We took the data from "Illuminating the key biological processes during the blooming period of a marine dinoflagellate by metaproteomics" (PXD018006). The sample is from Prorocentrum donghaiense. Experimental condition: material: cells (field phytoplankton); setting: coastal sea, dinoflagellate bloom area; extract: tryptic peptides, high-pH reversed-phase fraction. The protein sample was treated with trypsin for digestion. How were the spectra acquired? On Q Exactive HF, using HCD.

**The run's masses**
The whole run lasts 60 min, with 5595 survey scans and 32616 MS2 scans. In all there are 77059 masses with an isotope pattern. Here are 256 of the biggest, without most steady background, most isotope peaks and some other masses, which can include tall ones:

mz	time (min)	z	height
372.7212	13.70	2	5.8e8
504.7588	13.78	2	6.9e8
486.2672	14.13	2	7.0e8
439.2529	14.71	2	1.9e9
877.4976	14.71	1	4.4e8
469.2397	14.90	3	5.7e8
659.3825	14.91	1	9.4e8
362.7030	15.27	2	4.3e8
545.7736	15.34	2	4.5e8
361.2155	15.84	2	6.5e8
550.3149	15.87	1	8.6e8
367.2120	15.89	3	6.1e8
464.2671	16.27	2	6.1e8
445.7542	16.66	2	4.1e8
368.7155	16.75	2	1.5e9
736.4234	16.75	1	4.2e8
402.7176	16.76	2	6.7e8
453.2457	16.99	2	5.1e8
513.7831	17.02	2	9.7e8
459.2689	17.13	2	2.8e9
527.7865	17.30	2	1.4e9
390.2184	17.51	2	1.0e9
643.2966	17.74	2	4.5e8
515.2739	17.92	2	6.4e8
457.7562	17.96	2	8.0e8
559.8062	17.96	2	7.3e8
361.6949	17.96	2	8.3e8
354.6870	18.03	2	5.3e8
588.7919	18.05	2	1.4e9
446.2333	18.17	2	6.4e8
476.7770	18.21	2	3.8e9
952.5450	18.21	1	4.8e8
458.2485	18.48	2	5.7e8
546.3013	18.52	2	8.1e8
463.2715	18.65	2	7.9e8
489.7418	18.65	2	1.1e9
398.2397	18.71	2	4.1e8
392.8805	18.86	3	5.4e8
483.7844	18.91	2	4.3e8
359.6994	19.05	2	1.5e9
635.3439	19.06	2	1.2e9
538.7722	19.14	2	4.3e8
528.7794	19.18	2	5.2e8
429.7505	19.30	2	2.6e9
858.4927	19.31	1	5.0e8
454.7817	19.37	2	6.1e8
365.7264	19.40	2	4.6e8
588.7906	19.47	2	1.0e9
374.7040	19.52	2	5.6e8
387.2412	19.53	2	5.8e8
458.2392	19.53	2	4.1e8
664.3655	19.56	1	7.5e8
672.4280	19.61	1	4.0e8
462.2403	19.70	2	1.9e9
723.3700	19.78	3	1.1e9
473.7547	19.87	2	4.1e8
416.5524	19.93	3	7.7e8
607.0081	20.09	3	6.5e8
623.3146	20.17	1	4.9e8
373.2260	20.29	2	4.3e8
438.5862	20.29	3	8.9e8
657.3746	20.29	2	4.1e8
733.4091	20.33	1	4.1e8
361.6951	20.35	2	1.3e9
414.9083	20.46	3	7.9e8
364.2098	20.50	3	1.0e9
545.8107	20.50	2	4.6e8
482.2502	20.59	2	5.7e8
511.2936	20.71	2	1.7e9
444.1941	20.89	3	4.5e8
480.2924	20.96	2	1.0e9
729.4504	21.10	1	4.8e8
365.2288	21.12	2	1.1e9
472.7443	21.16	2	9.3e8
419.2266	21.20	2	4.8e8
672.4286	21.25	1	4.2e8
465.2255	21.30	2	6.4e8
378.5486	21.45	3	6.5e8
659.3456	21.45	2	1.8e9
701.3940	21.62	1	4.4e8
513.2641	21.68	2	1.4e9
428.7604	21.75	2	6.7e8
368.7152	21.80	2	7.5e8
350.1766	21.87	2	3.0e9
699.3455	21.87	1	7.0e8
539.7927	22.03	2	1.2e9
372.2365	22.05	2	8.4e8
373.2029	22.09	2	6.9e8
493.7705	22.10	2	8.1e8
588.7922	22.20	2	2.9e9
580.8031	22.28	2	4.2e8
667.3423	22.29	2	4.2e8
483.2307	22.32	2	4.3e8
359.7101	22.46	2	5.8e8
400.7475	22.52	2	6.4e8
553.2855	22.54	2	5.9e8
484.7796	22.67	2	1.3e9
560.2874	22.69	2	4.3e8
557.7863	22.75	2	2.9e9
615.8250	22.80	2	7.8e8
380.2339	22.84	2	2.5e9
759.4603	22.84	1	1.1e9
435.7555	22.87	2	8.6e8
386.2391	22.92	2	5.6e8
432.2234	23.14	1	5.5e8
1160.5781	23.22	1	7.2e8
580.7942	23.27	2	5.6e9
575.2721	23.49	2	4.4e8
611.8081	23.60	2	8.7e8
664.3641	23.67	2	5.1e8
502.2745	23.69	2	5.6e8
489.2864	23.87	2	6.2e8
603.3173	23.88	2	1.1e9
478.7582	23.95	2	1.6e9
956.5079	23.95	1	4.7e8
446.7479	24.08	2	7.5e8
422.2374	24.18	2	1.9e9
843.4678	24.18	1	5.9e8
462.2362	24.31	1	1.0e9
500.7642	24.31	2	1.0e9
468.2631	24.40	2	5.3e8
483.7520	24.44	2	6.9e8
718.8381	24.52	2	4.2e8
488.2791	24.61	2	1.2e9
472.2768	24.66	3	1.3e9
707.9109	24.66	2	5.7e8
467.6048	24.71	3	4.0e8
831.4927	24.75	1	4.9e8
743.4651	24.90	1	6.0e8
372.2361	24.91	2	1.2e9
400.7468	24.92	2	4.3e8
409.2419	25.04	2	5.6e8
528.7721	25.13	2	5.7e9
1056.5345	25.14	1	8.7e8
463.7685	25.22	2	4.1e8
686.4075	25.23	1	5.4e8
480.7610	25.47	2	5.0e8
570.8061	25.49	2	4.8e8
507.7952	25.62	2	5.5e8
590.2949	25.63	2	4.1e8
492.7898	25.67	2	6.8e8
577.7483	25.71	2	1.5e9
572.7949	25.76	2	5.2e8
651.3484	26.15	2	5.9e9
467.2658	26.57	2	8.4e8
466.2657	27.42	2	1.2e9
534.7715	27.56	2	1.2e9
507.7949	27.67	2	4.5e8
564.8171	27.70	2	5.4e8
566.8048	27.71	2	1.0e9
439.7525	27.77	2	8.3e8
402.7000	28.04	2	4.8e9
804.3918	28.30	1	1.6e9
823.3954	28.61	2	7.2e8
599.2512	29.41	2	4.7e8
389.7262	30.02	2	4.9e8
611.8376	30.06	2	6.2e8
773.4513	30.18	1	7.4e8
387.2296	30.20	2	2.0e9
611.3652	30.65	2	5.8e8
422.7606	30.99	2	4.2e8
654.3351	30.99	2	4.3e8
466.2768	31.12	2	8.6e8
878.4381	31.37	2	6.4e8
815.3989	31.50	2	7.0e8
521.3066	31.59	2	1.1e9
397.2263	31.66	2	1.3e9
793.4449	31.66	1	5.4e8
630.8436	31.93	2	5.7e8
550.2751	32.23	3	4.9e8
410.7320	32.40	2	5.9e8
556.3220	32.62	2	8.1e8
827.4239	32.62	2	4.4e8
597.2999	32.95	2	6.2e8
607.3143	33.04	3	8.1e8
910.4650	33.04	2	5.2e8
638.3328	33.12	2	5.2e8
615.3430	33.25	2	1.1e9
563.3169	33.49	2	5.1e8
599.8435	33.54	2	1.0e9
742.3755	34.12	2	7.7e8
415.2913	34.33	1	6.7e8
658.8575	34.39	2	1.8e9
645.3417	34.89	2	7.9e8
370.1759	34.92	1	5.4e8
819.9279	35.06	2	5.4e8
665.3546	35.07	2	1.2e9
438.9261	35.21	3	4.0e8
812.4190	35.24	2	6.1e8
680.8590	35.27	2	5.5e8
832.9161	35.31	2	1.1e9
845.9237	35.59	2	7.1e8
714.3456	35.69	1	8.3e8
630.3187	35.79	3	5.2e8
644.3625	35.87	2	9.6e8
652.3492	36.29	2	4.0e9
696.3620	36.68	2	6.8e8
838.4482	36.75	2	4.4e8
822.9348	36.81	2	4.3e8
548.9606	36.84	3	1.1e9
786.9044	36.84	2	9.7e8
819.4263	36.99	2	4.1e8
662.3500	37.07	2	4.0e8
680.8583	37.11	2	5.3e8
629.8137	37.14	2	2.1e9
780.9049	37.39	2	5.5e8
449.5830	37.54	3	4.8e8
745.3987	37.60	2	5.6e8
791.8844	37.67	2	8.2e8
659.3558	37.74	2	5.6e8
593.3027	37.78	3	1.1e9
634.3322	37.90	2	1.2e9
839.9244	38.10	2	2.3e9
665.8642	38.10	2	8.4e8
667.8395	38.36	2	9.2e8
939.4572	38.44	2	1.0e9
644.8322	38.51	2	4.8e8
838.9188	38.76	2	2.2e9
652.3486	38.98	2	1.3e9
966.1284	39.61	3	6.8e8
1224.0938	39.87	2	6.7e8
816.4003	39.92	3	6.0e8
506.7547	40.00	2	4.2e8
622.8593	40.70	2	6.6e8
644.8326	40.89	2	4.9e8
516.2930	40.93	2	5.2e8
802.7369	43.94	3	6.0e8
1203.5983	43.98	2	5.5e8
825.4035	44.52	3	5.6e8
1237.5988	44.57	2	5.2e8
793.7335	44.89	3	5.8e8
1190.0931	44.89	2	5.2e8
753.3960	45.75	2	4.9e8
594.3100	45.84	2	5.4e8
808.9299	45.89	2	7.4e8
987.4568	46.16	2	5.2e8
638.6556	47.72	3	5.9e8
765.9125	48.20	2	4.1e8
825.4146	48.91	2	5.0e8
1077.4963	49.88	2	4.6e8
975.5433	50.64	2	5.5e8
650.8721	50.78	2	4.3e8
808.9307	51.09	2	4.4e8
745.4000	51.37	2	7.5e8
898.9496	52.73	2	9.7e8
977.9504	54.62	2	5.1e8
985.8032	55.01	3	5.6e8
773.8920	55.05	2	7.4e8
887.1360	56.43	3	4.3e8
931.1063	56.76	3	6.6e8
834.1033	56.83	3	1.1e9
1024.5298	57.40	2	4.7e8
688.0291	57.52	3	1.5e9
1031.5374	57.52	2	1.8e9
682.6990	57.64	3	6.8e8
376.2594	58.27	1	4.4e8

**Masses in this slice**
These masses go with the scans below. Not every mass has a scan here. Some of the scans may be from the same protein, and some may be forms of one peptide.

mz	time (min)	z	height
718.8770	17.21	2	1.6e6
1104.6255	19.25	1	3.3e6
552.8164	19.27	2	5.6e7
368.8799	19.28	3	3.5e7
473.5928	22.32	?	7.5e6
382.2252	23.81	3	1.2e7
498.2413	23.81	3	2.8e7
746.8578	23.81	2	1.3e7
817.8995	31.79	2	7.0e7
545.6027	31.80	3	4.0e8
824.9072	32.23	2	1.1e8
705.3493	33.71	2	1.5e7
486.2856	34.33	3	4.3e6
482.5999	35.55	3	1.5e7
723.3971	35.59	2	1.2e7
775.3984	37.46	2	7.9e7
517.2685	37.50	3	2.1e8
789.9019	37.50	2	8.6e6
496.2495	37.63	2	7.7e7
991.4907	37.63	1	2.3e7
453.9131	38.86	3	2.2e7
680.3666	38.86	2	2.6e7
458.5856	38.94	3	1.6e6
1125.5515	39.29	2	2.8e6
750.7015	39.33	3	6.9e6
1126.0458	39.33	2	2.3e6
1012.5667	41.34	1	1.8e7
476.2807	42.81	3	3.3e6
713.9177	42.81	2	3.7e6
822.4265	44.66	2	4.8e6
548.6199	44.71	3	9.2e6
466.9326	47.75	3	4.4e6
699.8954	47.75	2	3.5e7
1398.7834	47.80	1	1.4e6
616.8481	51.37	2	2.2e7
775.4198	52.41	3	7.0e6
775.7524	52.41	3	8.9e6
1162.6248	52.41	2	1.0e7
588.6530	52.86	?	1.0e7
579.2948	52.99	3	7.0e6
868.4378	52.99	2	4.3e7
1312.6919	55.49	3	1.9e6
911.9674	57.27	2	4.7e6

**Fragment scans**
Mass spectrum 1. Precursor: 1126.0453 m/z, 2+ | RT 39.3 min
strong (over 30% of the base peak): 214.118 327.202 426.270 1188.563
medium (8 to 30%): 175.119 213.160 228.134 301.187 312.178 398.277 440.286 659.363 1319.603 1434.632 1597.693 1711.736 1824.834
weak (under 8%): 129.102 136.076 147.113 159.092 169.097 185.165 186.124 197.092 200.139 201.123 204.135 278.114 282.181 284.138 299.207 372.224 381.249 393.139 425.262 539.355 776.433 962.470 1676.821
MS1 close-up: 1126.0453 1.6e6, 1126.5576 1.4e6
Possible sequences:
  VNIVINYDMPETSDAYLHR isolated at M+1 (prob. 99%)
What each peak is: imm(Y) at 136.076 | y1 at 175.119 | internal IV-CO at 185.165 | a2 at 186.124 | b2-NH3 at 197.092 | internal NI-CO at 200.139 | internal IV at 213.160 | b2 at 214.118 | internal NI at 228.134 | internal NY at 278.114 | a3 at 299.207 | y2 at 312.178 | b3 at 327.202 | internal NYD at 393.139 | a4 at 398.277 | y3 at 425.262 | b4 at 426.270 | internal NIVI at 440.286 | b5 at 539.355 | y5 at 659.363 | y8 at 962.470 | y10 at 1188.563 | y11 at 1319.603 | y12 at 1434.632 | y13 at 1597.693 | y14 at 1711.736 | y15 at 1824.834

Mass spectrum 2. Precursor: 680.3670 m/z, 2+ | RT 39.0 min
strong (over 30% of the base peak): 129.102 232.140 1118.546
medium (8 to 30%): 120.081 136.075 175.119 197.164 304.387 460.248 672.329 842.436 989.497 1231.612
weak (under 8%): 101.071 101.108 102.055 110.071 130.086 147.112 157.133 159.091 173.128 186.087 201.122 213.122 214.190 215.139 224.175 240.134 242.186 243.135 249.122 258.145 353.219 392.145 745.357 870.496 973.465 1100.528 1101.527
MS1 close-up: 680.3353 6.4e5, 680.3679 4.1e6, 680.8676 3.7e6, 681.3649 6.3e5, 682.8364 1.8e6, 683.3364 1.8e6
Possible sequences:
  KIEFGLPDLDGR (prob. 99%)
What each peak is: a1 at 101.108 | imm(E) at 102.055 | imm(F) at 120.081 | y1 at 175.119 | a2 at 214.190 | internal IE-CO at 215.139 | b2-H2O at 224.175 | y2 at 232.140 | b2 at 242.186 | internal IE at 243.135 | b3-H2O at 353.219 | y4 at 460.248 | y6 at 672.329 | y8 at 842.436 | y9 at 989.497 | y10-H2O at 1100.528 | y10-NH3 at 1101.527 | y10 at 1118.546

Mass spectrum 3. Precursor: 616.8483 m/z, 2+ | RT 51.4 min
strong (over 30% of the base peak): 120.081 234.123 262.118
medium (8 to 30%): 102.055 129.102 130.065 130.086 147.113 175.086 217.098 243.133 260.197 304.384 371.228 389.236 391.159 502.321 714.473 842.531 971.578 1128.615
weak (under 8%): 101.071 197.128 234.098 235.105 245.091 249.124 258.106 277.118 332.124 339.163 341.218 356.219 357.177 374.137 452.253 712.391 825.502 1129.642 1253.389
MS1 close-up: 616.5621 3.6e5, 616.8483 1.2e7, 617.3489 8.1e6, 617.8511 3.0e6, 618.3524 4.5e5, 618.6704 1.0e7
Possible sequences:
  NFEQVLLELK (prob. 99%)
What each peak is: imm(Q) at 101.071 | imm(E) at 102.055 | imm(F) at 120.081 | y1-H2O at 129.102 | y1-NH3 at 130.086 | y1 at 147.113 | a2 at 234.123 | internal LE at 243.133 | b2-NH3 at 245.091 | internal FE-CO at 249.124 | internal EQ at 258.106 | y2 at 260.197 | b2 at 262.118 | internal FE at 277.118 | internal EQV-H2O at 339.163 | internal QVL at 341.218 | internal LLE at 356.219 | internal EQV at 357.177 | y3-H2O at 371.228 | b3-NH3 at 374.137 | y3 at 389.236 | b3 at 391.159 | y4 at 502.321 | y6 at 714.473 | y7-NH3 at 825.502 | y7 at 842.531 | y8 at 971.578

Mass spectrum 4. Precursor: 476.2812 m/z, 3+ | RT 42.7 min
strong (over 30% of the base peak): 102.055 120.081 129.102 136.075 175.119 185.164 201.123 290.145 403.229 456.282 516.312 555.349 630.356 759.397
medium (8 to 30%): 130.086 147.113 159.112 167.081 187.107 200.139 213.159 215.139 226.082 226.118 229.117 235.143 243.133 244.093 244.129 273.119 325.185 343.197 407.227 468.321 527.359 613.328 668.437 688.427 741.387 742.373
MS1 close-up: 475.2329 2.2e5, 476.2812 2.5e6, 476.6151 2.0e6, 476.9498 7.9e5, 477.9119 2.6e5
Possible sequences:
  DKVLVIENLIDR (prob. 99%)
What each peak is: imm(E) at 102.055 | y1 at 175.119 | internal VL-CO at 185.164 | internal ID-CO at 201.123 | internal VL at 213.159 | internal IE-CO at 215.139 | internal EN-H2O at 226.082 | b2-H2O at 226.118 | internal ID at 229.117 | internal IE at 243.133 | internal EN at 244.093 | b2 at 244.129 | y2-NH3 at 273.119 | y2 at 290.145 | b3-H2O at 325.185 | b3 at 343.197 | y3 at 403.229 | b4 at 456.282 | y4 at 516.312 | b5 at 555.349 | y5-NH3 at 613.328 | y5 at 630.356 | b6 at 668.437 | y6-H2O at 741.387 | y6-NH3 at 742.373 | y6 at 759.397

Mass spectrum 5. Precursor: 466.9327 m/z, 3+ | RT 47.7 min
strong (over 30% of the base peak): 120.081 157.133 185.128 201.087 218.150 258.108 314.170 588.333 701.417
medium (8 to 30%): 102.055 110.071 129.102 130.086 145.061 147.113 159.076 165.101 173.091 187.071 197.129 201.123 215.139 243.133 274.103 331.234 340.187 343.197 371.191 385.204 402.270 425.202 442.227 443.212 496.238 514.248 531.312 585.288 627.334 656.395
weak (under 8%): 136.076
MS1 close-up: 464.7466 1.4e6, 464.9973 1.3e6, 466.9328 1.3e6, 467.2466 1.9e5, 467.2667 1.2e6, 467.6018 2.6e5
Possible sequences:
  AEVAAKGPAQASVAK isolated at M+1 (prob. 90%)
What each peak is: imm(E) at 102.055 | y1-H2O at 129.102 | y1-NH3 at 130.086 | y1 at 147.113 | a2 at 173.091 | b2 at 201.087 | y2-NH3 at 201.123 | y2 at 218.150 | a4 at 343.197 | b4 at 371.191 | b5 at 442.227

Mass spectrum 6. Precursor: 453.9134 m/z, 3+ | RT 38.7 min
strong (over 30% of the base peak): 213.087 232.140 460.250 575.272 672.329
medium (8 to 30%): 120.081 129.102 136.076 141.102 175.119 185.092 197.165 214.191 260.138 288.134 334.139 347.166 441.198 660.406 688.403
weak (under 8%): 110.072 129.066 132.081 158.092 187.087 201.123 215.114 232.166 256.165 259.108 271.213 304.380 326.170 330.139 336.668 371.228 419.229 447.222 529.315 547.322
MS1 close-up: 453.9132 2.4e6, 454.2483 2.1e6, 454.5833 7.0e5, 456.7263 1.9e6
Same neutral mass as scan 2, at another charge and at about the same time. Shared peaks include scan 2's y1, y2, y4 and y6.
Possible sequences:
  KIEFGLPDLDGR (prob. 99%)
What each peak is: imm(F) at 120.081 | y1-NH3 at 158.092 | y1 at 175.119 | internal PD-CO at 185.092 | internal PD at 213.087 | a2 at 214.191 | y2-NH3 at 215.114 | y2 at 232.140 | internal LPD at 326.170 | y3-NH3 at 330.139 | internal EFG at 334.139 | y6(2+) at 336.668 | y3 at 347.166 | b3 at 371.228 | internal PDLD at 441.198 | internal IEFG at 447.222 | y4 at 460.250 | y5 at 575.272 | a6 at 660.406 | y6 at 672.329 | b6 at 688.403

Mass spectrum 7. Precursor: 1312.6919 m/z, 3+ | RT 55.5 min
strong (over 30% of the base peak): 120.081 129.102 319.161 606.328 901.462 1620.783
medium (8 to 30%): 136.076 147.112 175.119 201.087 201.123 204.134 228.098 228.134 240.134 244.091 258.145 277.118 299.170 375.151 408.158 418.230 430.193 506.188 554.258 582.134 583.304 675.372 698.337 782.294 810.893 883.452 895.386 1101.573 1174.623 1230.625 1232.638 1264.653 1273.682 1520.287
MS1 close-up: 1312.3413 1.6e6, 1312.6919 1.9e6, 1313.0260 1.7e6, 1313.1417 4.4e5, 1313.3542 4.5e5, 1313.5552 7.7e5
Possible sequences: unknown

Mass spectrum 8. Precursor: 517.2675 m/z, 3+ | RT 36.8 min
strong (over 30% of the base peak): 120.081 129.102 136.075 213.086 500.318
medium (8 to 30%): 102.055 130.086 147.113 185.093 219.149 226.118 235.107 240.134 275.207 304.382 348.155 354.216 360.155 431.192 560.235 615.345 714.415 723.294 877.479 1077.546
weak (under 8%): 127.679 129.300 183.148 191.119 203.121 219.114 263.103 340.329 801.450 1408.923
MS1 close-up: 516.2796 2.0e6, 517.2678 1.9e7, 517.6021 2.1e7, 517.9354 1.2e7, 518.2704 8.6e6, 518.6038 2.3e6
Possible sequences:
  LPDFAEYVDPQKK (prob. 99%)
What each peak is: imm(E) at 102.055 | imm(F) at 120.081 | y1-H2O at 129.102 | y1-NH3 at 130.086 | imm(Y) at 136.075 | y1 at 147.113 | a2 at 183.148 | internal PD-CO at 185.093 | internal FA-CO at 191.119 | internal PD at 213.086 | internal FA at 219.114 | internal PQ at 226.118 | internal DF-CO at 235.107 | internal DF at 263.103 | y2 at 275.207 | internal FAE at 348.155 | internal PQK at 354.216 | internal PDF at 360.155 | internal PDFA at 431.192 | y4 at 500.318 | internal PDFAE at 560.235 | y5 at 615.345 | y6 at 714.415 | internal PDFAEY at 723.294 | y7 at 877.479 | y9 at 1077.546

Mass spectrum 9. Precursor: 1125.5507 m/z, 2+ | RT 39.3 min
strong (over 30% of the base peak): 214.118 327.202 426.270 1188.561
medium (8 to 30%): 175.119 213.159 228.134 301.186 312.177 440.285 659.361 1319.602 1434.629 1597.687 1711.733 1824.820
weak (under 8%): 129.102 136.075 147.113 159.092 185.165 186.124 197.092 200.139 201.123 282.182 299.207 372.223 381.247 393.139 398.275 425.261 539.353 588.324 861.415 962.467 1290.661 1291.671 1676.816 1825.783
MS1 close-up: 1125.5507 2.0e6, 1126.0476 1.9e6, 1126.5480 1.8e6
Possible sequences:
  VNIVINYDMPETSDAYLHR (prob. 99%)
What each peak is: imm(Y) at 136.075 | y1 at 175.119 | internal IV-CO at 185.165 | a2 at 186.124 | b2-NH3 at 197.092 | internal NI-CO at 200.139 | internal IV at 213.159 | b2 at 214.118 | internal NI at 228.134 | a3 at 299.207 | y2 at 312.177 | b3 at 327.202 | internal NYD at 393.139 | a4 at 398.275 | y3 at 425.261 | b4 at 426.270 | internal NIVI at 440.285 | b5 at 539.353 | y4 at 588.324 | y5 at 659.361 | y7 at 861.415 | y8 at 962.467 | y10 at 1188.561 | y11 at 1319.602 | y12 at 1434.629 | y13 at 1597.687 | y14 at 1711.733 | y15 at 1824.820

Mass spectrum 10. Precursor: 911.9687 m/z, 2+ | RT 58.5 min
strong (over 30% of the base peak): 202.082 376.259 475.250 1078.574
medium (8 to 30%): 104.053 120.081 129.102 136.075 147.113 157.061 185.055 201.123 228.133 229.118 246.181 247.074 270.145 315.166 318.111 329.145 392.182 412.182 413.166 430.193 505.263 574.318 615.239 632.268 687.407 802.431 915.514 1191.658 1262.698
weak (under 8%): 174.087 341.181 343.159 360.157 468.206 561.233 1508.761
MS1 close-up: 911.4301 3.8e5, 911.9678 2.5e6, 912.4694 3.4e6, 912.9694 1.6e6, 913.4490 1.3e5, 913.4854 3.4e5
Possible sequences:
  SNLDMALYIDIVNDVK (prob. 99%)
What each peak is: imm(M) at 104.053 | y1-H2O at 129.102 | imm(Y) at 136.075 | y1 at 147.113 | a2 at 174.087 | b2-NH3 at 185.055 | internal LD-CO at 201.123 | b2 at 202.082 | internal NL at 228.133 | internal LD at 229.118 | y2 at 246.181 | internal DM at 247.074 | b3 at 315.166 | internal DMA at 318.111 | internal VND at 329.145 | internal NLD at 343.159 | internal LDM at 360.157 | internal YID at 392.182 | b4-H2O at 412.182 | b4-NH3 at 413.166 | b4 at 430.193 | y4 at 475.250 | internal LYID at 505.263 | b5 at 561.233 | y5 at 574.318 | b6-NH3 at 615.239 | b6 at 632.268 | y6 at 687.407 | y7 at 802.431 | y8 at 915.514 | y9 at 1078.574 | y10 at 1191.658 | y11 at 1262.698 | y13 at 1508.761

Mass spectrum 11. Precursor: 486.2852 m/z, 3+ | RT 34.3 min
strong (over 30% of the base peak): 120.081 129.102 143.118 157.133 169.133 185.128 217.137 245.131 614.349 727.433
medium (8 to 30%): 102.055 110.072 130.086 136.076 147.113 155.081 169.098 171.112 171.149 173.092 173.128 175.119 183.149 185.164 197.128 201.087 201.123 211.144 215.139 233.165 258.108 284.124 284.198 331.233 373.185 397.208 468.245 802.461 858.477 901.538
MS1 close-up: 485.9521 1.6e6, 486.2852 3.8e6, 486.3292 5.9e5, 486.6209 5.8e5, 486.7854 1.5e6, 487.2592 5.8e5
Possible sequences: unidentified

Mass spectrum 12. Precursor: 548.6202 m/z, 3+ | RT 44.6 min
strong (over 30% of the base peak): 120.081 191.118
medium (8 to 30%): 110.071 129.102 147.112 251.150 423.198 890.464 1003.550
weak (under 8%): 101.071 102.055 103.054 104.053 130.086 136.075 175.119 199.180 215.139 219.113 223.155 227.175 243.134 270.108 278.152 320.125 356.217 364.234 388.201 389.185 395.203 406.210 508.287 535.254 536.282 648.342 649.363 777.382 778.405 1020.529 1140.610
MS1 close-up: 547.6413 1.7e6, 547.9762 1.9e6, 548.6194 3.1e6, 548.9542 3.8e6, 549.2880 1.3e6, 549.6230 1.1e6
Possible sequences:
  AFGDLHLLEIEQMK (prob. 99%)
What each peak is: imm(Q) at 101.071 | imm(E) at 102.055 | imm(M) at 104.053 | imm(H) at 110.071 | imm(F) at 120.081 | y1-H2O at 129.102 | y1-NH3 at 130.086 | y1 at 147.112 | a2 at 191.118 | internal LL-CO at 199.180 | internal LE-CO at 215.139 | b2 at 219.113 | internal LH-CO at 223.155 | internal LL at 227.175 | internal LE at 243.134 | internal LH at 251.150 | y2 at 278.152 | internal FGD at 320.125 | internal LLE at 356.217 | internal LHL at 364.234 | y3-H2O at 388.201 | y3-NH3 at 389.185 | y3 at 406.210 | internal GDLH at 423.198 | y4 at 535.254 | y5 at 648.342 | y6 at 777.382 | y7 at 890.464 | y8 at 1003.550 | y9 at 1140.610

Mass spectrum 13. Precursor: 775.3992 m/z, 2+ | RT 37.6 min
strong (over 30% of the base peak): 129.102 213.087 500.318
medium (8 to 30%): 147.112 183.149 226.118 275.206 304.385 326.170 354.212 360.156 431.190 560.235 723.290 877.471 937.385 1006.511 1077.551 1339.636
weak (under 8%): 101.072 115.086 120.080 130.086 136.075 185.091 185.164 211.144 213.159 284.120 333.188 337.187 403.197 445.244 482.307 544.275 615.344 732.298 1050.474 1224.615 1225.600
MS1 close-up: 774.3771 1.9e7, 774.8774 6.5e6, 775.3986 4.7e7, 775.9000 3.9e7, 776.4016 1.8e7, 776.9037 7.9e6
The same neutral mass as scan 8, in a different charge state. The peaks in common include scan 8's y1, y2, y4, y5, y7 and y9.
Possible sequences:
  LPDFAEYVDPQKK (prob. 99%)
What each peak is: imm(Q) at 101.072 | imm(F) at 120.080 | y1-H2O at 129.102 | y1-NH3 at 130.086 | imm(Y) at 136.075 | y1 at 147.112 | a2 at 183.149 | internal PD-CO at 185.091 | b2 at 211.144 | internal PD at 213.087 | internal PQ at 226.118 | y2 at 275.206 | b3 at 326.170 | internal PQK at 354.212 | internal PDF at 360.156 | internal PDFA at 431.190 | y4-H2O at 482.307 | y4 at 500.318 | b5 at 544.275 | internal PDFAE at 560.235 | y5 at 615.344 | internal PDFAEY at 723.290 | y7 at 877.471 | y8 at 1006.511 | b9 at 1050.474 | y9 at 1077.551 | y10 at 1224.615 | y11 at 1339.636

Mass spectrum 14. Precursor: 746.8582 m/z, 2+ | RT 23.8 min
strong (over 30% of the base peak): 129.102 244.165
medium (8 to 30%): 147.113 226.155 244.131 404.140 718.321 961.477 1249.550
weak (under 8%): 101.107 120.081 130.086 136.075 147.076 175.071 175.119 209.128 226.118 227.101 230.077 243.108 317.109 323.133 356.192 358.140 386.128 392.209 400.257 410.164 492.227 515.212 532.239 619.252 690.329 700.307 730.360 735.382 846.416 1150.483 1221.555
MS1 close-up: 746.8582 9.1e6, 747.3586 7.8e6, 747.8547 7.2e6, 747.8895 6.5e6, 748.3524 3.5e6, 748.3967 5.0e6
Possible sequences:
  SSNDKPEMGFGVPK (prob. 99%)
What each peak is: imm(K) at 101.107 | imm(F) at 120.081 | y1-H2O at 129.102 | y1-NH3 at 130.086 | a2 at 147.076 | y1 at 147.113 | b2 at 175.071 | y2-H2O at 226.155 | internal PE at 227.101 | internal ND at 230.077 | internal DK at 244.131 | y2 at 244.165 | internal SND at 317.109 | internal PEM at 358.140 | b4-H2O at 386.128 | y4 at 400.257 | b4 at 404.140 | b5-NH3 at 515.212 | b5 at 532.239 | internal PEMGFG at 619.252 | y7 at 735.382 | y8-H2O at 846.416 | y9 at 961.477 | b11 at 1150.483 | a12 at 1221.555 | b12 at 1249.550

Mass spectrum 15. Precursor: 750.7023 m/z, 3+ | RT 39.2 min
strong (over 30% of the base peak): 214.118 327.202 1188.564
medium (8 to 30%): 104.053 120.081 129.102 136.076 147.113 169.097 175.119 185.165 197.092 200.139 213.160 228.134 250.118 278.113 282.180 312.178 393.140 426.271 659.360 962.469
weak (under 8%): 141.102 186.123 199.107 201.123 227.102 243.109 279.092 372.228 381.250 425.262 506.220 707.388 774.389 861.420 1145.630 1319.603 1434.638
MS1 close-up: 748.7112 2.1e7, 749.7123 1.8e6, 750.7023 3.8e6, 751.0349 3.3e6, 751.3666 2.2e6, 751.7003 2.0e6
The same neutral mass as scan 9, at another charge and at about the same time. Shared peaks include that scan's y2, y3, y5, y7, y8, y10, y11 and y12.
Possible sequences:
  VNIVINYDMPETSDAYLHR (prob. 99%)
What each peak is: imm(M) at 104.053 | imm(Y) at 136.076 | y1 at 175.119 | internal IV-CO at 185.165 | a2 at 186.123 | b2-NH3 at 197.092 | internal PE-CO at 199.107 | internal NI-CO at 200.139 | internal IV at 213.160 | b2 at 214.118 | internal PE at 227.102 | internal NI at 228.134 | internal NY-CO at 250.118 | internal NY at 278.113 | y2 at 312.178 | b3 at 327.202 | internal NYD at 393.140 | y3 at 425.262 | b4 at 426.271 | internal INYD at 506.220 | y5 at 659.360 | y6 at 774.389 | y7 at 861.420 | y8 at 962.469 | y10 at 1188.564 | y11 at 1319.603 | y12 at 1434.638

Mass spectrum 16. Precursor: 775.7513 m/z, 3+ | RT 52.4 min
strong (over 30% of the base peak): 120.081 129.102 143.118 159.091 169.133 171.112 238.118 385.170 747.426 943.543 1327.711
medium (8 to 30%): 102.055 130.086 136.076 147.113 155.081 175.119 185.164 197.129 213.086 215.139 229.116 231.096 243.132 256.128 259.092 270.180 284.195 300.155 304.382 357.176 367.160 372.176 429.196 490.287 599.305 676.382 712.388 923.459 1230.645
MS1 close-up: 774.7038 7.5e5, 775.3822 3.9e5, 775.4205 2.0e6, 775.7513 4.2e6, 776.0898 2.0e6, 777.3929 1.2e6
Possible sequences:
  AVEQ[+0.9840]LGLVWPGTEPVASVTLEK isolated at M+1 (prob. 90%)
What each peak is: imm(E) at 102.055 | y1-H2O at 129.102 | y1-NH3 at 130.086 | a2 at 143.118 | y1 at 147.113 | internal PG at 155.081 | imm(W) at 159.091 | internal PV-CO at 169.133 | b2 at 171.112 | internal PV at 197.129 | internal TE-H2O at 213.086 | internal TL at 215.139 | internal VE at 229.116 | internal TE at 231.096 | internal PGT-H2O at 238.118 | internal Q[+0.9840]L at 243.132 | internal PGT at 256.128 | internal EQ[+0.9840] at 259.092 | internal GLV at 270.180 | internal LGL at 284.195 | b3 at 300.155 | internal EQ[+0.9840]L at 372.176 | internal PGTE at 385.170 | b4 at 429.196 | y4 at 490.287 | b6 at 599.305 | y6 at 676.382 | b7 at 712.388 | y7 at 747.426 | y9 at 943.543 | y12 at 1230.645 | y13 at 1327.711

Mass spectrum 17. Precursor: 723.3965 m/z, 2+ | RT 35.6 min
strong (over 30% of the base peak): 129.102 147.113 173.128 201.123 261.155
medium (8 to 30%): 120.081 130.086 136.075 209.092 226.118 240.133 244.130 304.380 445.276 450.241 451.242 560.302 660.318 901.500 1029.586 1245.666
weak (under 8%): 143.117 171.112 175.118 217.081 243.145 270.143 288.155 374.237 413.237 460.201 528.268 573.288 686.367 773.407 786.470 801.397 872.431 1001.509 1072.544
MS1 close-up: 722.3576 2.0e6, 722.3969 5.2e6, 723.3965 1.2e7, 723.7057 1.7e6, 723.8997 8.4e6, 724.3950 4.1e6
Possible sequences:
  SISEKDLIDAINK (prob. 99%)
What each peak is: y1-H2O at 129.102 | y1-NH3 at 130.086 | y1 at 147.113 | a2 at 173.128 | b2 at 201.123 | internal SE at 217.081 | y2-H2O at 243.145 | y2-NH3 at 244.130 | y2 at 261.155 | b3-H2O at 270.143 | b3 at 288.155 | y3 at 374.237 | internal LIDA at 413.237 | y4 at 445.276 | internal SEKD at 460.201 | b5-NH3 at 528.268 | y5 at 560.302 | b6 at 660.318 | b7 at 773.407 | y7 at 786.470 | y8 at 901.500 | b9 at 1001.509 | y9 at 1029.586 | b10 at 1072.544 | y11 at 1245.666

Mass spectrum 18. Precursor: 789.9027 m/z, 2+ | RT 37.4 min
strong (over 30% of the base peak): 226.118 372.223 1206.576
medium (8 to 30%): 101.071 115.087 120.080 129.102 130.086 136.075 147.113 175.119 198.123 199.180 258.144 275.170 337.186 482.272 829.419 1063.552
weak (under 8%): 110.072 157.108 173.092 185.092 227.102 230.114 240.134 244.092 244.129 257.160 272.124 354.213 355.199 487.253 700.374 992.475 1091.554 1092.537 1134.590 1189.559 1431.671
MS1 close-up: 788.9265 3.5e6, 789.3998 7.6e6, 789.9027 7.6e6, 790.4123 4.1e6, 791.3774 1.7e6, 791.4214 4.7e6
Possible sequences:
  RLPDFAEYVDPQK isolated at M+1 (prob. 99%)
What each peak is: imm(Q) at 101.071 | imm(F) at 120.080 | y1-H2O at 129.102 | y1-NH3 at 130.086 | imm(Y) at 136.075 | y1 at 147.113 | internal PQ-CO at 198.123 | internal PQ at 226.118 | y2-H2O at 257.160 | y2-NH3 at 258.144 | y2 at 275.170 | y3-H2O at 354.213 | y3-NH3 at 355.199 | y3 at 372.223 | b4 at 482.272 | y4 at 487.253 | b6 at 700.374 | b7 at 829.419 | b8 at 992.475 | a9 at 1063.552 | b9 at 1091.554 | b10-NH3 at 1189.559 | b10 at 1206.576 | b12 at 1431.671

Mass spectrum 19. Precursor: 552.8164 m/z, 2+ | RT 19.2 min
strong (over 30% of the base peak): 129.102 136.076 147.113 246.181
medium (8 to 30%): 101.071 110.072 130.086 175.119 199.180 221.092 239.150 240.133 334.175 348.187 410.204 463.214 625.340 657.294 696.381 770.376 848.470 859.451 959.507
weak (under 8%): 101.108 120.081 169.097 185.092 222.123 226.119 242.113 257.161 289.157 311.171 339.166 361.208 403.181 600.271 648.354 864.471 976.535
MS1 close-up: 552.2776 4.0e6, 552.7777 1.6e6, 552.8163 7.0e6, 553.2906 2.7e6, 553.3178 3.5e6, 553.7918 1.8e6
Possible sequences:
  KQSLSSLDVK (prob. 99%)
What each peak is: imm(Q) at 101.071 | a1 at 101.108 | y1-H2O at 129.102 | y1-NH3 at 130.086 | y1 at 147.113 | b2-H2O at 239.150 | b2-NH3 at 240.133 | y2 at 246.181 | b2 at 257.161 | y3 at 361.208 | internal SSLD at 403.181 | y6 at 648.354 | y8 at 848.470 | b8 at 859.451 | y9-NH3 at 959.507 | y9 at 976.535

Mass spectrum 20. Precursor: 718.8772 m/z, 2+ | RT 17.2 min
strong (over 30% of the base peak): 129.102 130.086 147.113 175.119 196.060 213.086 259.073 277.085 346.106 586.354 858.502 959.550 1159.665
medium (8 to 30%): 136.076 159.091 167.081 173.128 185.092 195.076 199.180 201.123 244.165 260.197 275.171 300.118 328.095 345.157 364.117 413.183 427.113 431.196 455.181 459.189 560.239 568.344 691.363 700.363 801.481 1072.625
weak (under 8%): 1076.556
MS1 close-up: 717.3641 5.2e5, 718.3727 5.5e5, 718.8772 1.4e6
Possible sequences:
  EM[+15.9949]SLTGSKPGATIK isolated at M+1 (prob. 99%)
What each peak is: y1-H2O at 129.102 | y1-NH3 at 130.086 | y1 at 147.113 | internal SL-CO at 173.128 | internal SL at 201.123 | b2-CH4SO at 213.086 | b2-H2O at 259.073 | y2 at 260.197 | b2 at 277.085 | b3-CH4SO at 300.118 | b3-H2O at 346.106 | b3 at 364.117 | b4-H2O at 459.189 | b5-H2O at 560.239 | y6-H2O at 568.344 | y6 at 586.354 | y8 at 801.481 | y9 at 858.502 | y10 at 959.550 | y11 at 1072.625 | y12 at 1159.665

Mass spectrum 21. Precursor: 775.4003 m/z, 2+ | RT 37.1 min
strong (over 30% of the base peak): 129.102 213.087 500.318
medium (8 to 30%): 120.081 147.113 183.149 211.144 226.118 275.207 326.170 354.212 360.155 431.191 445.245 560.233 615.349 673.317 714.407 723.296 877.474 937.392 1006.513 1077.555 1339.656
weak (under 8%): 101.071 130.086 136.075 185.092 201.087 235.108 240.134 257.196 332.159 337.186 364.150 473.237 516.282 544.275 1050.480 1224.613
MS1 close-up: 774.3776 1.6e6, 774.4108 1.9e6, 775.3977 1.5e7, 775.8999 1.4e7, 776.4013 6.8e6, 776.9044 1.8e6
Same precursor as scan 13. The peaks in common include scan 13's y2, y4, y5, y7, y8, y9, y10 and y11.
Possible sequences:
  LPDFAEYVDPQKK (prob. 99%)
What each peak is: imm(Q) at 101.071 | imm(F) at 120.081 | y1-H2O at 129.102 | y1-NH3 at 130.086 | imm(Y) at 136.075 | y1 at 147.113 | a2 at 183.149 | internal PD-CO at 185.092 | internal AE at 201.087 | b2 at 211.144 | internal PD at 213.087 | internal PQ at 226.118 | y2-H2O at 257.196 | y2 at 275.207 | b3 at 326.170 | internal PQK at 354.212 | internal PDF at 360.155 | internal AEY at 364.150 | internal PDFA at 431.191 | a4 at 445.245 | b4 at 473.237 | y4 at 500.318 | a5 at 516.282 | b5 at 544.275 | internal PDFAE at 560.233 | y5 at 615.349 | b6 at 673.317 | y6 at 714.407 | internal PDFAEY at 723.296 | y7 at 877.474 | y8 at 1006.513 | b9 at 1050.480 | y9 at 1077.555 | y10 at 1224.613 | y11 at 1339.656

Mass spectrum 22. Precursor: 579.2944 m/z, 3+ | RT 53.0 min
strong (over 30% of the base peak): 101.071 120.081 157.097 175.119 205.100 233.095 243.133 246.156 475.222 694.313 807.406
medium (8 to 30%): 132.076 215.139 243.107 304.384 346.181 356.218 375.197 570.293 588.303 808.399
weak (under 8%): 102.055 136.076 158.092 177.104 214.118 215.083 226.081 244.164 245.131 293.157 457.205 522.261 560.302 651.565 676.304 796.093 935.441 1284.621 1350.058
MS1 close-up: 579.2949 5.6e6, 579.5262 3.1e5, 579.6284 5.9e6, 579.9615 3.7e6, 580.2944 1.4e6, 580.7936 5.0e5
Possible sequences:
  TMLEIVNQLDGFEAR (prob. 99%)
What each peak is: imm(Q) at 101.071 | imm(E) at 102.055 | imm(F) at 120.081 | y1-NH3 at 158.092 | y1 at 175.119 | a2 at 205.100 | internal VN at 214.118 | b2-H2O at 215.083 | internal LE-CO at 215.139 | b2 at 233.095 | internal NQ at 243.107 | internal LE at 243.133 | internal ML at 245.131 | y2 at 246.156 | b3 at 346.181 | internal LEI at 356.218 | y3 at 375.197 | b4-H2O at 457.205 | b4 at 475.222 | y4 at 522.261 | b5-H2O at 570.293 | b5 at 588.303 | y6-H2O at 676.304 | y6 at 694.313 | y7 at 807.406 | y8 at 935.441

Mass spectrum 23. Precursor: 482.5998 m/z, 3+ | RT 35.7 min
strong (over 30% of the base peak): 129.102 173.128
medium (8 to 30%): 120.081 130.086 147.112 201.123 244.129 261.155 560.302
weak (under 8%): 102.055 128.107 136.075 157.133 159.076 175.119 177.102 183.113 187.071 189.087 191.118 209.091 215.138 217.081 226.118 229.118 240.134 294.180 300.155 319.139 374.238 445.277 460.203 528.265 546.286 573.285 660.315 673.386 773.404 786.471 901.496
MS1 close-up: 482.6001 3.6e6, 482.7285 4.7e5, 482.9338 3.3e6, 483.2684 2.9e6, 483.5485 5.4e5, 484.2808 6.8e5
Same neutral mass as scan 17, at another charge and at about the same time. Recurring here: scan 17's b7, y1, y2, y3, y4, y5, y7 and y8.
Possible sequences:
  SISEKDLIDAINK (prob. 99%)
What each peak is: imm(E) at 102.055 | y1-H2O at 129.102 | y1-NH3 at 130.086 | y1 at 147.112 | internal DA-CO at 159.076 | a2 at 173.128 | b2-H2O at 183.113 | internal DA at 187.071 | internal SE-CO at 189.087 | b2 at 201.123 | internal SE at 217.081 | internal DL at 229.118 | y2-NH3 at 244.129 | y2 at 261.155 | internal IDA at 300.155 | y3 at 374.238 | y4 at 445.277 | internal SEKD at 460.203 | b5-NH3 at 528.265 | y5 at 560.302 | b6 at 660.315 | y6 at 673.386 | b7 at 773.404 | y7 at 786.471 | y8 at 901.496

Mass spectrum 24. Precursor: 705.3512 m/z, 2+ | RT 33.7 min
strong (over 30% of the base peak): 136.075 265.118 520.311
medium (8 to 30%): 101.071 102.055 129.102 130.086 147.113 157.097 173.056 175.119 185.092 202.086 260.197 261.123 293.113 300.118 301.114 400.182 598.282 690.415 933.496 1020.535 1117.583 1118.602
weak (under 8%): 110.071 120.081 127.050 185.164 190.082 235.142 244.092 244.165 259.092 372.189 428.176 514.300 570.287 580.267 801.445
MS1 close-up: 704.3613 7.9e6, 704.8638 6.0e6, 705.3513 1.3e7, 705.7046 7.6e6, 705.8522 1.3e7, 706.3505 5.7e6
Possible sequences:
  YEPSDQGLPYLK (prob. 99%)
What each peak is: imm(Q) at 101.071 | imm(E) at 102.055 | y1-H2O at 129.102 | y1-NH3 at 130.086 | imm(Y) at 136.075 | y1 at 147.113 | internal PS-CO at 157.097 | internal PS at 185.092 | internal DQ at 244.092 | y2 at 260.197 | internal PY at 261.123 | a2 at 265.118 | b2 at 293.113 | internal PSD at 300.118 | internal DQG at 301.114 | internal PSDQ at 428.176 | y4 at 520.311 | internal PSDQGL at 598.282 | y6 at 690.415 | y7-NH3 at 801.445 | y8 at 933.496 | y9 at 1020.535 | y10 at 1117.583

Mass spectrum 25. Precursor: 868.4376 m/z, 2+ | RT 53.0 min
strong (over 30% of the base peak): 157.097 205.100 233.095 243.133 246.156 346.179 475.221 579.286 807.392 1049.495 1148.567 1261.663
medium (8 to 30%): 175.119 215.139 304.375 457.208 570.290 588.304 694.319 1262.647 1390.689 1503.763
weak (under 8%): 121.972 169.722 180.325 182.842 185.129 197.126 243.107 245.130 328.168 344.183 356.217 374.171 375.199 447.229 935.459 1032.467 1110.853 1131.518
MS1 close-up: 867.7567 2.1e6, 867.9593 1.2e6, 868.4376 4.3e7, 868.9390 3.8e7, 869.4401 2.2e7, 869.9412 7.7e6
Same neutral mass as scan 22, in a different charge state and at about the same time. Shared peaks include that scan's b4, b5, y1, y2, y3, y6, y7 and y8.
Possible sequences:
  TMLEIVNQLDGFEAR (prob. 99%)
What each peak is: y1 at 175.119 | a2 at 205.100 | internal LE-CO at 215.139 | b2 at 233.095 | internal NQ at 243.107 | internal LE at 243.133 | internal ML at 245.130 | y2 at 246.156 | b3-H2O at 328.168 | b3 at 346.179 | internal LEI at 356.217 | internal MLE at 374.171 | y3 at 375.199 | a4 at 447.229 | b4-H2O at 457.208 | b4 at 475.221 | b5-H2O at 570.290 | y5 at 579.286 | b5 at 588.304 | y6 at 694.319 | y7 at 807.392 | y8 at 935.459 | y9-NH3 at 1032.467 | y9 at 1049.495 | y10 at 1148.567 | y11 at 1261.663 | y12 at 1390.689 | y13 at 1503.763

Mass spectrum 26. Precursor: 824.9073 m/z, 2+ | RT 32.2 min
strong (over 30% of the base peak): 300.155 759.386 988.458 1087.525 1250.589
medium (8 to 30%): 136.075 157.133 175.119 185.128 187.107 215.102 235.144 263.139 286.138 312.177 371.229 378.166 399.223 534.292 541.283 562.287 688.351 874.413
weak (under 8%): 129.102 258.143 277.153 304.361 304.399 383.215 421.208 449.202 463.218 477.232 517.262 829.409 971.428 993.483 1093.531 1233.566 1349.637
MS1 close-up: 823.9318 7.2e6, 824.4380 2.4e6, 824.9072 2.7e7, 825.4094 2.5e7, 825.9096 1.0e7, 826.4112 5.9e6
Possible sequences: no peptide assigned

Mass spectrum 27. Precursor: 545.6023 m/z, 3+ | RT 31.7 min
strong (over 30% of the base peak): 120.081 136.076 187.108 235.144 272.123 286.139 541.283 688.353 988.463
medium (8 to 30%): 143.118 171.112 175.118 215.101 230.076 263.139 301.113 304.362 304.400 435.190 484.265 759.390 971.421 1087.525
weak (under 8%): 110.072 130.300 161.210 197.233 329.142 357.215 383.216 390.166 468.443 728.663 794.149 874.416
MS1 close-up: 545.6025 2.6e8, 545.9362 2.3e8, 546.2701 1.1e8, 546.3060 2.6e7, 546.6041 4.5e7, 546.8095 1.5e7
Possible sequences:
  LGDVYVNDAFGTAHR (prob. 99%)
What each peak is: imm(H) at 110.072 | imm(F) at 120.081 | imm(Y) at 136.076 | a2 at 143.118 | b2 at 171.112 | y1 at 175.118 | internal DV-CO at 187.108 | internal DV at 215.101 | internal ND at 230.076 | internal VY-CO at 235.144 | internal VY at 263.139 | internal GDV at 272.123 | b3 at 286.139 | internal NDA at 301.113 | internal VND at 329.142 | y3 at 383.216 | internal GDVY at 435.190 | y4 at 484.265 | y5 at 541.283 | y6 at 688.353 | y7 at 759.390 | y8 at 874.416 | y9-NH3 at 971.421 | y9 at 988.463 | y10 at 1087.525

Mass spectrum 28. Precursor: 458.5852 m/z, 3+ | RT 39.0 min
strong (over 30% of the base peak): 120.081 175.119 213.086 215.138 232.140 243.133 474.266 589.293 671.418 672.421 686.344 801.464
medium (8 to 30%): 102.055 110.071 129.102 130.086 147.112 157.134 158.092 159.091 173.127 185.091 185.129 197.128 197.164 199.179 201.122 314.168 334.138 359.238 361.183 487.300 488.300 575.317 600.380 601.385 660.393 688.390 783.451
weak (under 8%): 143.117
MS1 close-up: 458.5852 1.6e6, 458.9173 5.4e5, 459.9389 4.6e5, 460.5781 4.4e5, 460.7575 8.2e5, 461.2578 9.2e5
Possible sequences: none found

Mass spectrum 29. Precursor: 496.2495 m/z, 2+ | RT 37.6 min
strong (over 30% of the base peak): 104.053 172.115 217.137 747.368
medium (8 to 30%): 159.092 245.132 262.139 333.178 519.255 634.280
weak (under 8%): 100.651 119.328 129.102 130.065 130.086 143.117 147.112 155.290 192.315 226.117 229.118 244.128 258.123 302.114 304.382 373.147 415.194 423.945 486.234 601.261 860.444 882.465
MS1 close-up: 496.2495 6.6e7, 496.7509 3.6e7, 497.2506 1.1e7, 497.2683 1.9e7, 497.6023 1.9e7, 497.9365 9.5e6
Possible sequences:
  MILDWADK (prob. 99%)
What each peak is: imm(M) at 104.053 | y1-H2O at 129.102 | y1-NH3 at 130.086 | y1 at 147.112 | imm(W) at 159.092 | a2 at 217.137 | internal LD at 229.118 | y2-H2O at 244.128 | b2 at 245.132 | internal WA at 258.123 | y2 at 262.139 | internal DW at 302.114 | y3 at 333.178 | internal DWA at 373.147 | internal LDW at 415.194 | internal LDWA at 486.234 | y4 at 519.255 | y5 at 634.280 | y6 at 747.368 | y7 at 860.444

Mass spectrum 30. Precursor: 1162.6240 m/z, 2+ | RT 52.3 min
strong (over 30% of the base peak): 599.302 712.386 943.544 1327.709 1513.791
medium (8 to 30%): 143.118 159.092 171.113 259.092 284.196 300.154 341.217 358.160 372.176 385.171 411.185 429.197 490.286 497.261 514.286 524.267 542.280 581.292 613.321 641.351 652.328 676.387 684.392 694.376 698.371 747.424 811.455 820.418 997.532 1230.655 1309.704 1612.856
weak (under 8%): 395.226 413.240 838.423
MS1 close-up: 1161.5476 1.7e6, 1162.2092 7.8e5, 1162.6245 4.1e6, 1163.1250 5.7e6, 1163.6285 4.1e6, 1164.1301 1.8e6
Possible sequences:
  AVEQ[+0.9840]LGLVWPGTEPVASVTLEK (prob. 99%)
What each peak is: a2 at 143.118 | imm(W) at 159.092 | b2 at 171.113 | internal EQ[+0.9840] at 259.092 | internal LGL at 284.196 | b3 at 300.154 | internal VEQ[+0.9840] at 358.160 | internal EQ[+0.9840]L at 372.176 | internal PGTE at 385.171 | b4-H2O at 411.185 | internal Q[+0.9840]LGL at 413.240 | b4 at 429.197 | y4 at 490.286 | a5 at 514.286 | b5-H2O at 524.267 | b5 at 542.280 | b6-H2O at 581.292 | b6 at 599.302 | y6 at 676.387 | a7 at 684.392 | b7-H2O at 694.376 | b7 at 712.386 | y7 at 747.424 | b8 at 811.455 | y9 at 943.544 | b9 at 997.532 | y12 at 1230.655 | y13-H2O at 1309.704 | y13 at 1327.709 | y14 at 1513.791 | y15 at 1612.856

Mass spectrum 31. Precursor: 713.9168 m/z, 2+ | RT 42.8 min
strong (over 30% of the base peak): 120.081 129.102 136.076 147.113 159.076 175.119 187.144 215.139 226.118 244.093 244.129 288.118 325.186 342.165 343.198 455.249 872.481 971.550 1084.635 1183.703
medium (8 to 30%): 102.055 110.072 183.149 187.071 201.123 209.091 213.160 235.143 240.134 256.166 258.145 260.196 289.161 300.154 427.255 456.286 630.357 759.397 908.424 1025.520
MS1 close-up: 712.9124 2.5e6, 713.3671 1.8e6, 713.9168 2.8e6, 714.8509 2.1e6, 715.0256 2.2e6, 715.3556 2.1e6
The same neutral mass as scan 4, in a different charge state and at about the same time. Shared peaks include scan 4's b2, b3, b4, y1, y5 and y6.
Possible sequences:
  DKVLVIENLIDR (prob. 99%)
What each peak is: imm(E) at 102.055 | y1 at 175.119 | internal VL at 213.160 | b2-H2O at 226.118 | internal EN at 244.093 | b2 at 244.129 | b3-H2O at 325.186 | b3 at 343.198 | b4 at 456.286 | y5 at 630.357 | y6 at 759.397 | y7 at 872.481 | y8 at 971.550 | y9 at 1084.635 | y10 at 1183.703

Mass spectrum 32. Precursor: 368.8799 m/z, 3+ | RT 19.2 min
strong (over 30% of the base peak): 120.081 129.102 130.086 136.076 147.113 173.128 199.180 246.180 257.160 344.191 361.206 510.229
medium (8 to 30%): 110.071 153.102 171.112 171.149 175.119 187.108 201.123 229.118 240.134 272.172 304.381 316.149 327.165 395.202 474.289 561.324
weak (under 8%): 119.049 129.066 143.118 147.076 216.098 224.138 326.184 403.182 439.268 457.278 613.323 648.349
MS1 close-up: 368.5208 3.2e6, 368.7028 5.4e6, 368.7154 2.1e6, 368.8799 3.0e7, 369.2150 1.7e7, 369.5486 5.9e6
The same neutral mass as scan 19, in a different charge state and at about the same time. Recurring here: scan 19's b2, y1, y2, y3 and y6.
Possible sequences:
  KQSLSSLDVK (prob. 99%)
What each peak is: b2-H2O(2+) at 120.081 | y1-H2O at 129.102 | y1-NH3 at 130.086 | y1 at 147.113 | internal SL-CO at 173.128 | internal SL at 201.123 | internal QS at 216.098 | internal LD at 229.118 | b2-NH3 at 240.134 | y2 at 246.180 | b2 at 257.160 | internal SLD at 316.149 | b3-H2O at 326.184 | b3-NH3 at 327.165 | b3 at 344.191 | y3 at 361.206 | internal SSLD at 403.182 | b4-H2O at 439.268 | b4 at 457.278 | y4 at 474.289 | y5 at 561.324 | b6-H2O at 613.323 | y6 at 648.349

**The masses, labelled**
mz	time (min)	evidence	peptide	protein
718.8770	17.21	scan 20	EM[+15.9949]SLTGSKPGATIK isolated at M+1	Phosphoribulokinase (A0ABN9VHB7)
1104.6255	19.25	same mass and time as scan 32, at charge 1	KQSLSSLDVK	Phosphoglycerate kinase (A0ABN9RH77)
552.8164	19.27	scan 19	KQSLSSLDVK	Phosphoglycerate kinase (A0ABN9RH77)
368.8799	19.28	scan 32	KQSLSSLDVK	Phosphoglycerate kinase (A0ABN9RH77)
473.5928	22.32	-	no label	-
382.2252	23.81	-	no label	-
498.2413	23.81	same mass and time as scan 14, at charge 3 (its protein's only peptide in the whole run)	SSNDKPEMGFGVPK	B30.2/SPRY domain-containing protein (A0ABN9VUL8) (rests on one peptide)
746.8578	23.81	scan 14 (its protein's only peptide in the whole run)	SSNDKPEMGFGVPK	B30.2/SPRY domain-containing protein (A0ABN9VUL8) (rests on one peptide)
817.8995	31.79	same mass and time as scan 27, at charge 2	LGDVYVNDAFGTAHR	Phosphoglycerate kinase (A0ABN9RH77)
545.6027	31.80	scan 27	LGDVYVNDAFGTAHR	Phosphoglycerate kinase (A0ABN9RH77)
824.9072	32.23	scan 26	no label	-
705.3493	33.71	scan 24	YEPSDQGLPYLK	Phosphoribulokinase (A0ABN9VHB7)
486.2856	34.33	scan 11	no label	-
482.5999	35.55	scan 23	SISEKDLIDAINK	AAA+ ATPase domain-containing protein (A0ABN9TWX9)
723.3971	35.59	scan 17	SISEKDLIDAINK	AAA+ ATPase domain-containing protein (A0ABN9TWX9)
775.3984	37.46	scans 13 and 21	LPDFAEYVDPQKK	Phosphoribulokinase (A0ABN9VHB7)
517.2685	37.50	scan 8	LPDFAEYVDPQKK	Phosphoribulokinase (A0ABN9VHB7)
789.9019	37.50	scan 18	RLPDFAEYVDPQK isolated at M+1	Phosphoribulokinase (A0ABN9VHB7)
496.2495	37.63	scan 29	MILDWADK	SPRY domain-containing protein (A0ABN9XZY9)
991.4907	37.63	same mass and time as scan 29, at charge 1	MILDWADK	SPRY domain-containing protein (A0ABN9XZY9)
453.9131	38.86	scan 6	KIEFGLPDLDGR	AAA+ ATPase domain-containing protein (A0ABN9TWX9)
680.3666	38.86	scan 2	KIEFGLPDLDGR	AAA+ ATPase domain-containing protein (A0ABN9TWX9)
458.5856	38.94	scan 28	no label	-
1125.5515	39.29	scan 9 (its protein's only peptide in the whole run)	VNIVINYDMPETSDAYLHR	RNA helicase (A0ABN9T4P3) (rests on one peptide)
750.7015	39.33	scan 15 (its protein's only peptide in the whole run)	VNIVINYDMPETSDAYLHR	RNA helicase (A0ABN9T4P3) (rests on one peptide)
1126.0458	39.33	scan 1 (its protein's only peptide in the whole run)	VNIVINYDMPETSDAYLHR isolated at M+1	RNA helicase (A0ABN9T4P3) (rests on one peptide)
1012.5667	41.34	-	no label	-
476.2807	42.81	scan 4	DKVLVIENLIDR	Phosphoglycerate kinase (A0ABN9RH77)
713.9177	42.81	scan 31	DKVLVIENLIDR	Phosphoglycerate kinase (A0ABN9RH77)
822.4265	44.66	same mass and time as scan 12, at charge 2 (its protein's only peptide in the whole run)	AFGDLHLLEIEQMK	J domain-containing protein (A0ABN9T455) (rests on one peptide)
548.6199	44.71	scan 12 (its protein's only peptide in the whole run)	AFGDLHLLEIEQMK	J domain-containing protein (A0ABN9T455) (rests on one peptide)
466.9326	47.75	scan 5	AEVAAKGPAQASVAK isolated at M+1	-
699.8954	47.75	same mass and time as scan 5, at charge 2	AEVAAKGPAQASVAK isolated at M+1	-
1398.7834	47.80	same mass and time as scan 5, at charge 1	AEVAAKGPAQASVAK isolated at M+1	-
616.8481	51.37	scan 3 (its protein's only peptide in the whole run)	NFEQVLLELK	Clathrin/coatomer adaptor adaptin-like N-terminal domain-containing protein (A0ABN9R0L5) (rests on one peptide)
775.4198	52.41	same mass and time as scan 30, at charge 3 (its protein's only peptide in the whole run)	AVEQ[+0.9840]LGLVWPGTEPVASVTLEK	Uncharacterized protein (A0ABN9UFK2) (rests on one peptide)
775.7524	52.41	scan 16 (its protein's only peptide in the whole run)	AVEQ[+0.9840]LGLVWPGTEPVASVTLEK isolated at M+1	Uncharacterized protein (A0ABN9UFK2) (rests on one peptide)
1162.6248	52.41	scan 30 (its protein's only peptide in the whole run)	AVEQ[+0.9840]LGLVWPGTEPVASVTLEK	Uncharacterized protein (A0ABN9UFK2) (rests on one peptide)
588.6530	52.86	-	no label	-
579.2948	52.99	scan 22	TMLEIVNQLDGFEAR	AAA+ ATPase domain-containing protein (A0ABN9TWX9)
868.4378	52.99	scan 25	TMLEIVNQLDGFEAR	AAA+ ATPase domain-containing protein (A0ABN9TWX9)
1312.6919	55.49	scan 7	no label	-
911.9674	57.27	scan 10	SNLDMALYIDIVNDVK	Phosphoribulokinase (A0ABN9VHB7)

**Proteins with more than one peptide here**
- Scans 2, 6, 17, 22, 23 and 25: 3 peptides of AAA+ ATPase domain-containing protein (PCOR1329_LOCUS42811, A0ABN9TWX9, Prorocentrum cordatum). These scans cover residues 358-372, 400-411 and 463-475 of its 493 residues.
- Scans 4, 19, 27, 31 and 32: 3 peptides of Phosphoglycerate kinase (PCOR1329_LOCUS20722, A0ABN9RH77, Prorocentrum cordatum). These scans cover residues 7-16, 158-172 and 223-234 of its 422 residues.
- Scans 8, 10, 13, 18, 20, 21 and 24: 5 peptides of Phosphoribulokinase (PCOR1329_LOCUS57374, A0ABN9VHB7, Prorocentrum cordatum). These scans cover residues 284-299, 325-338, 346-357 and 376-389 of its 473 residues.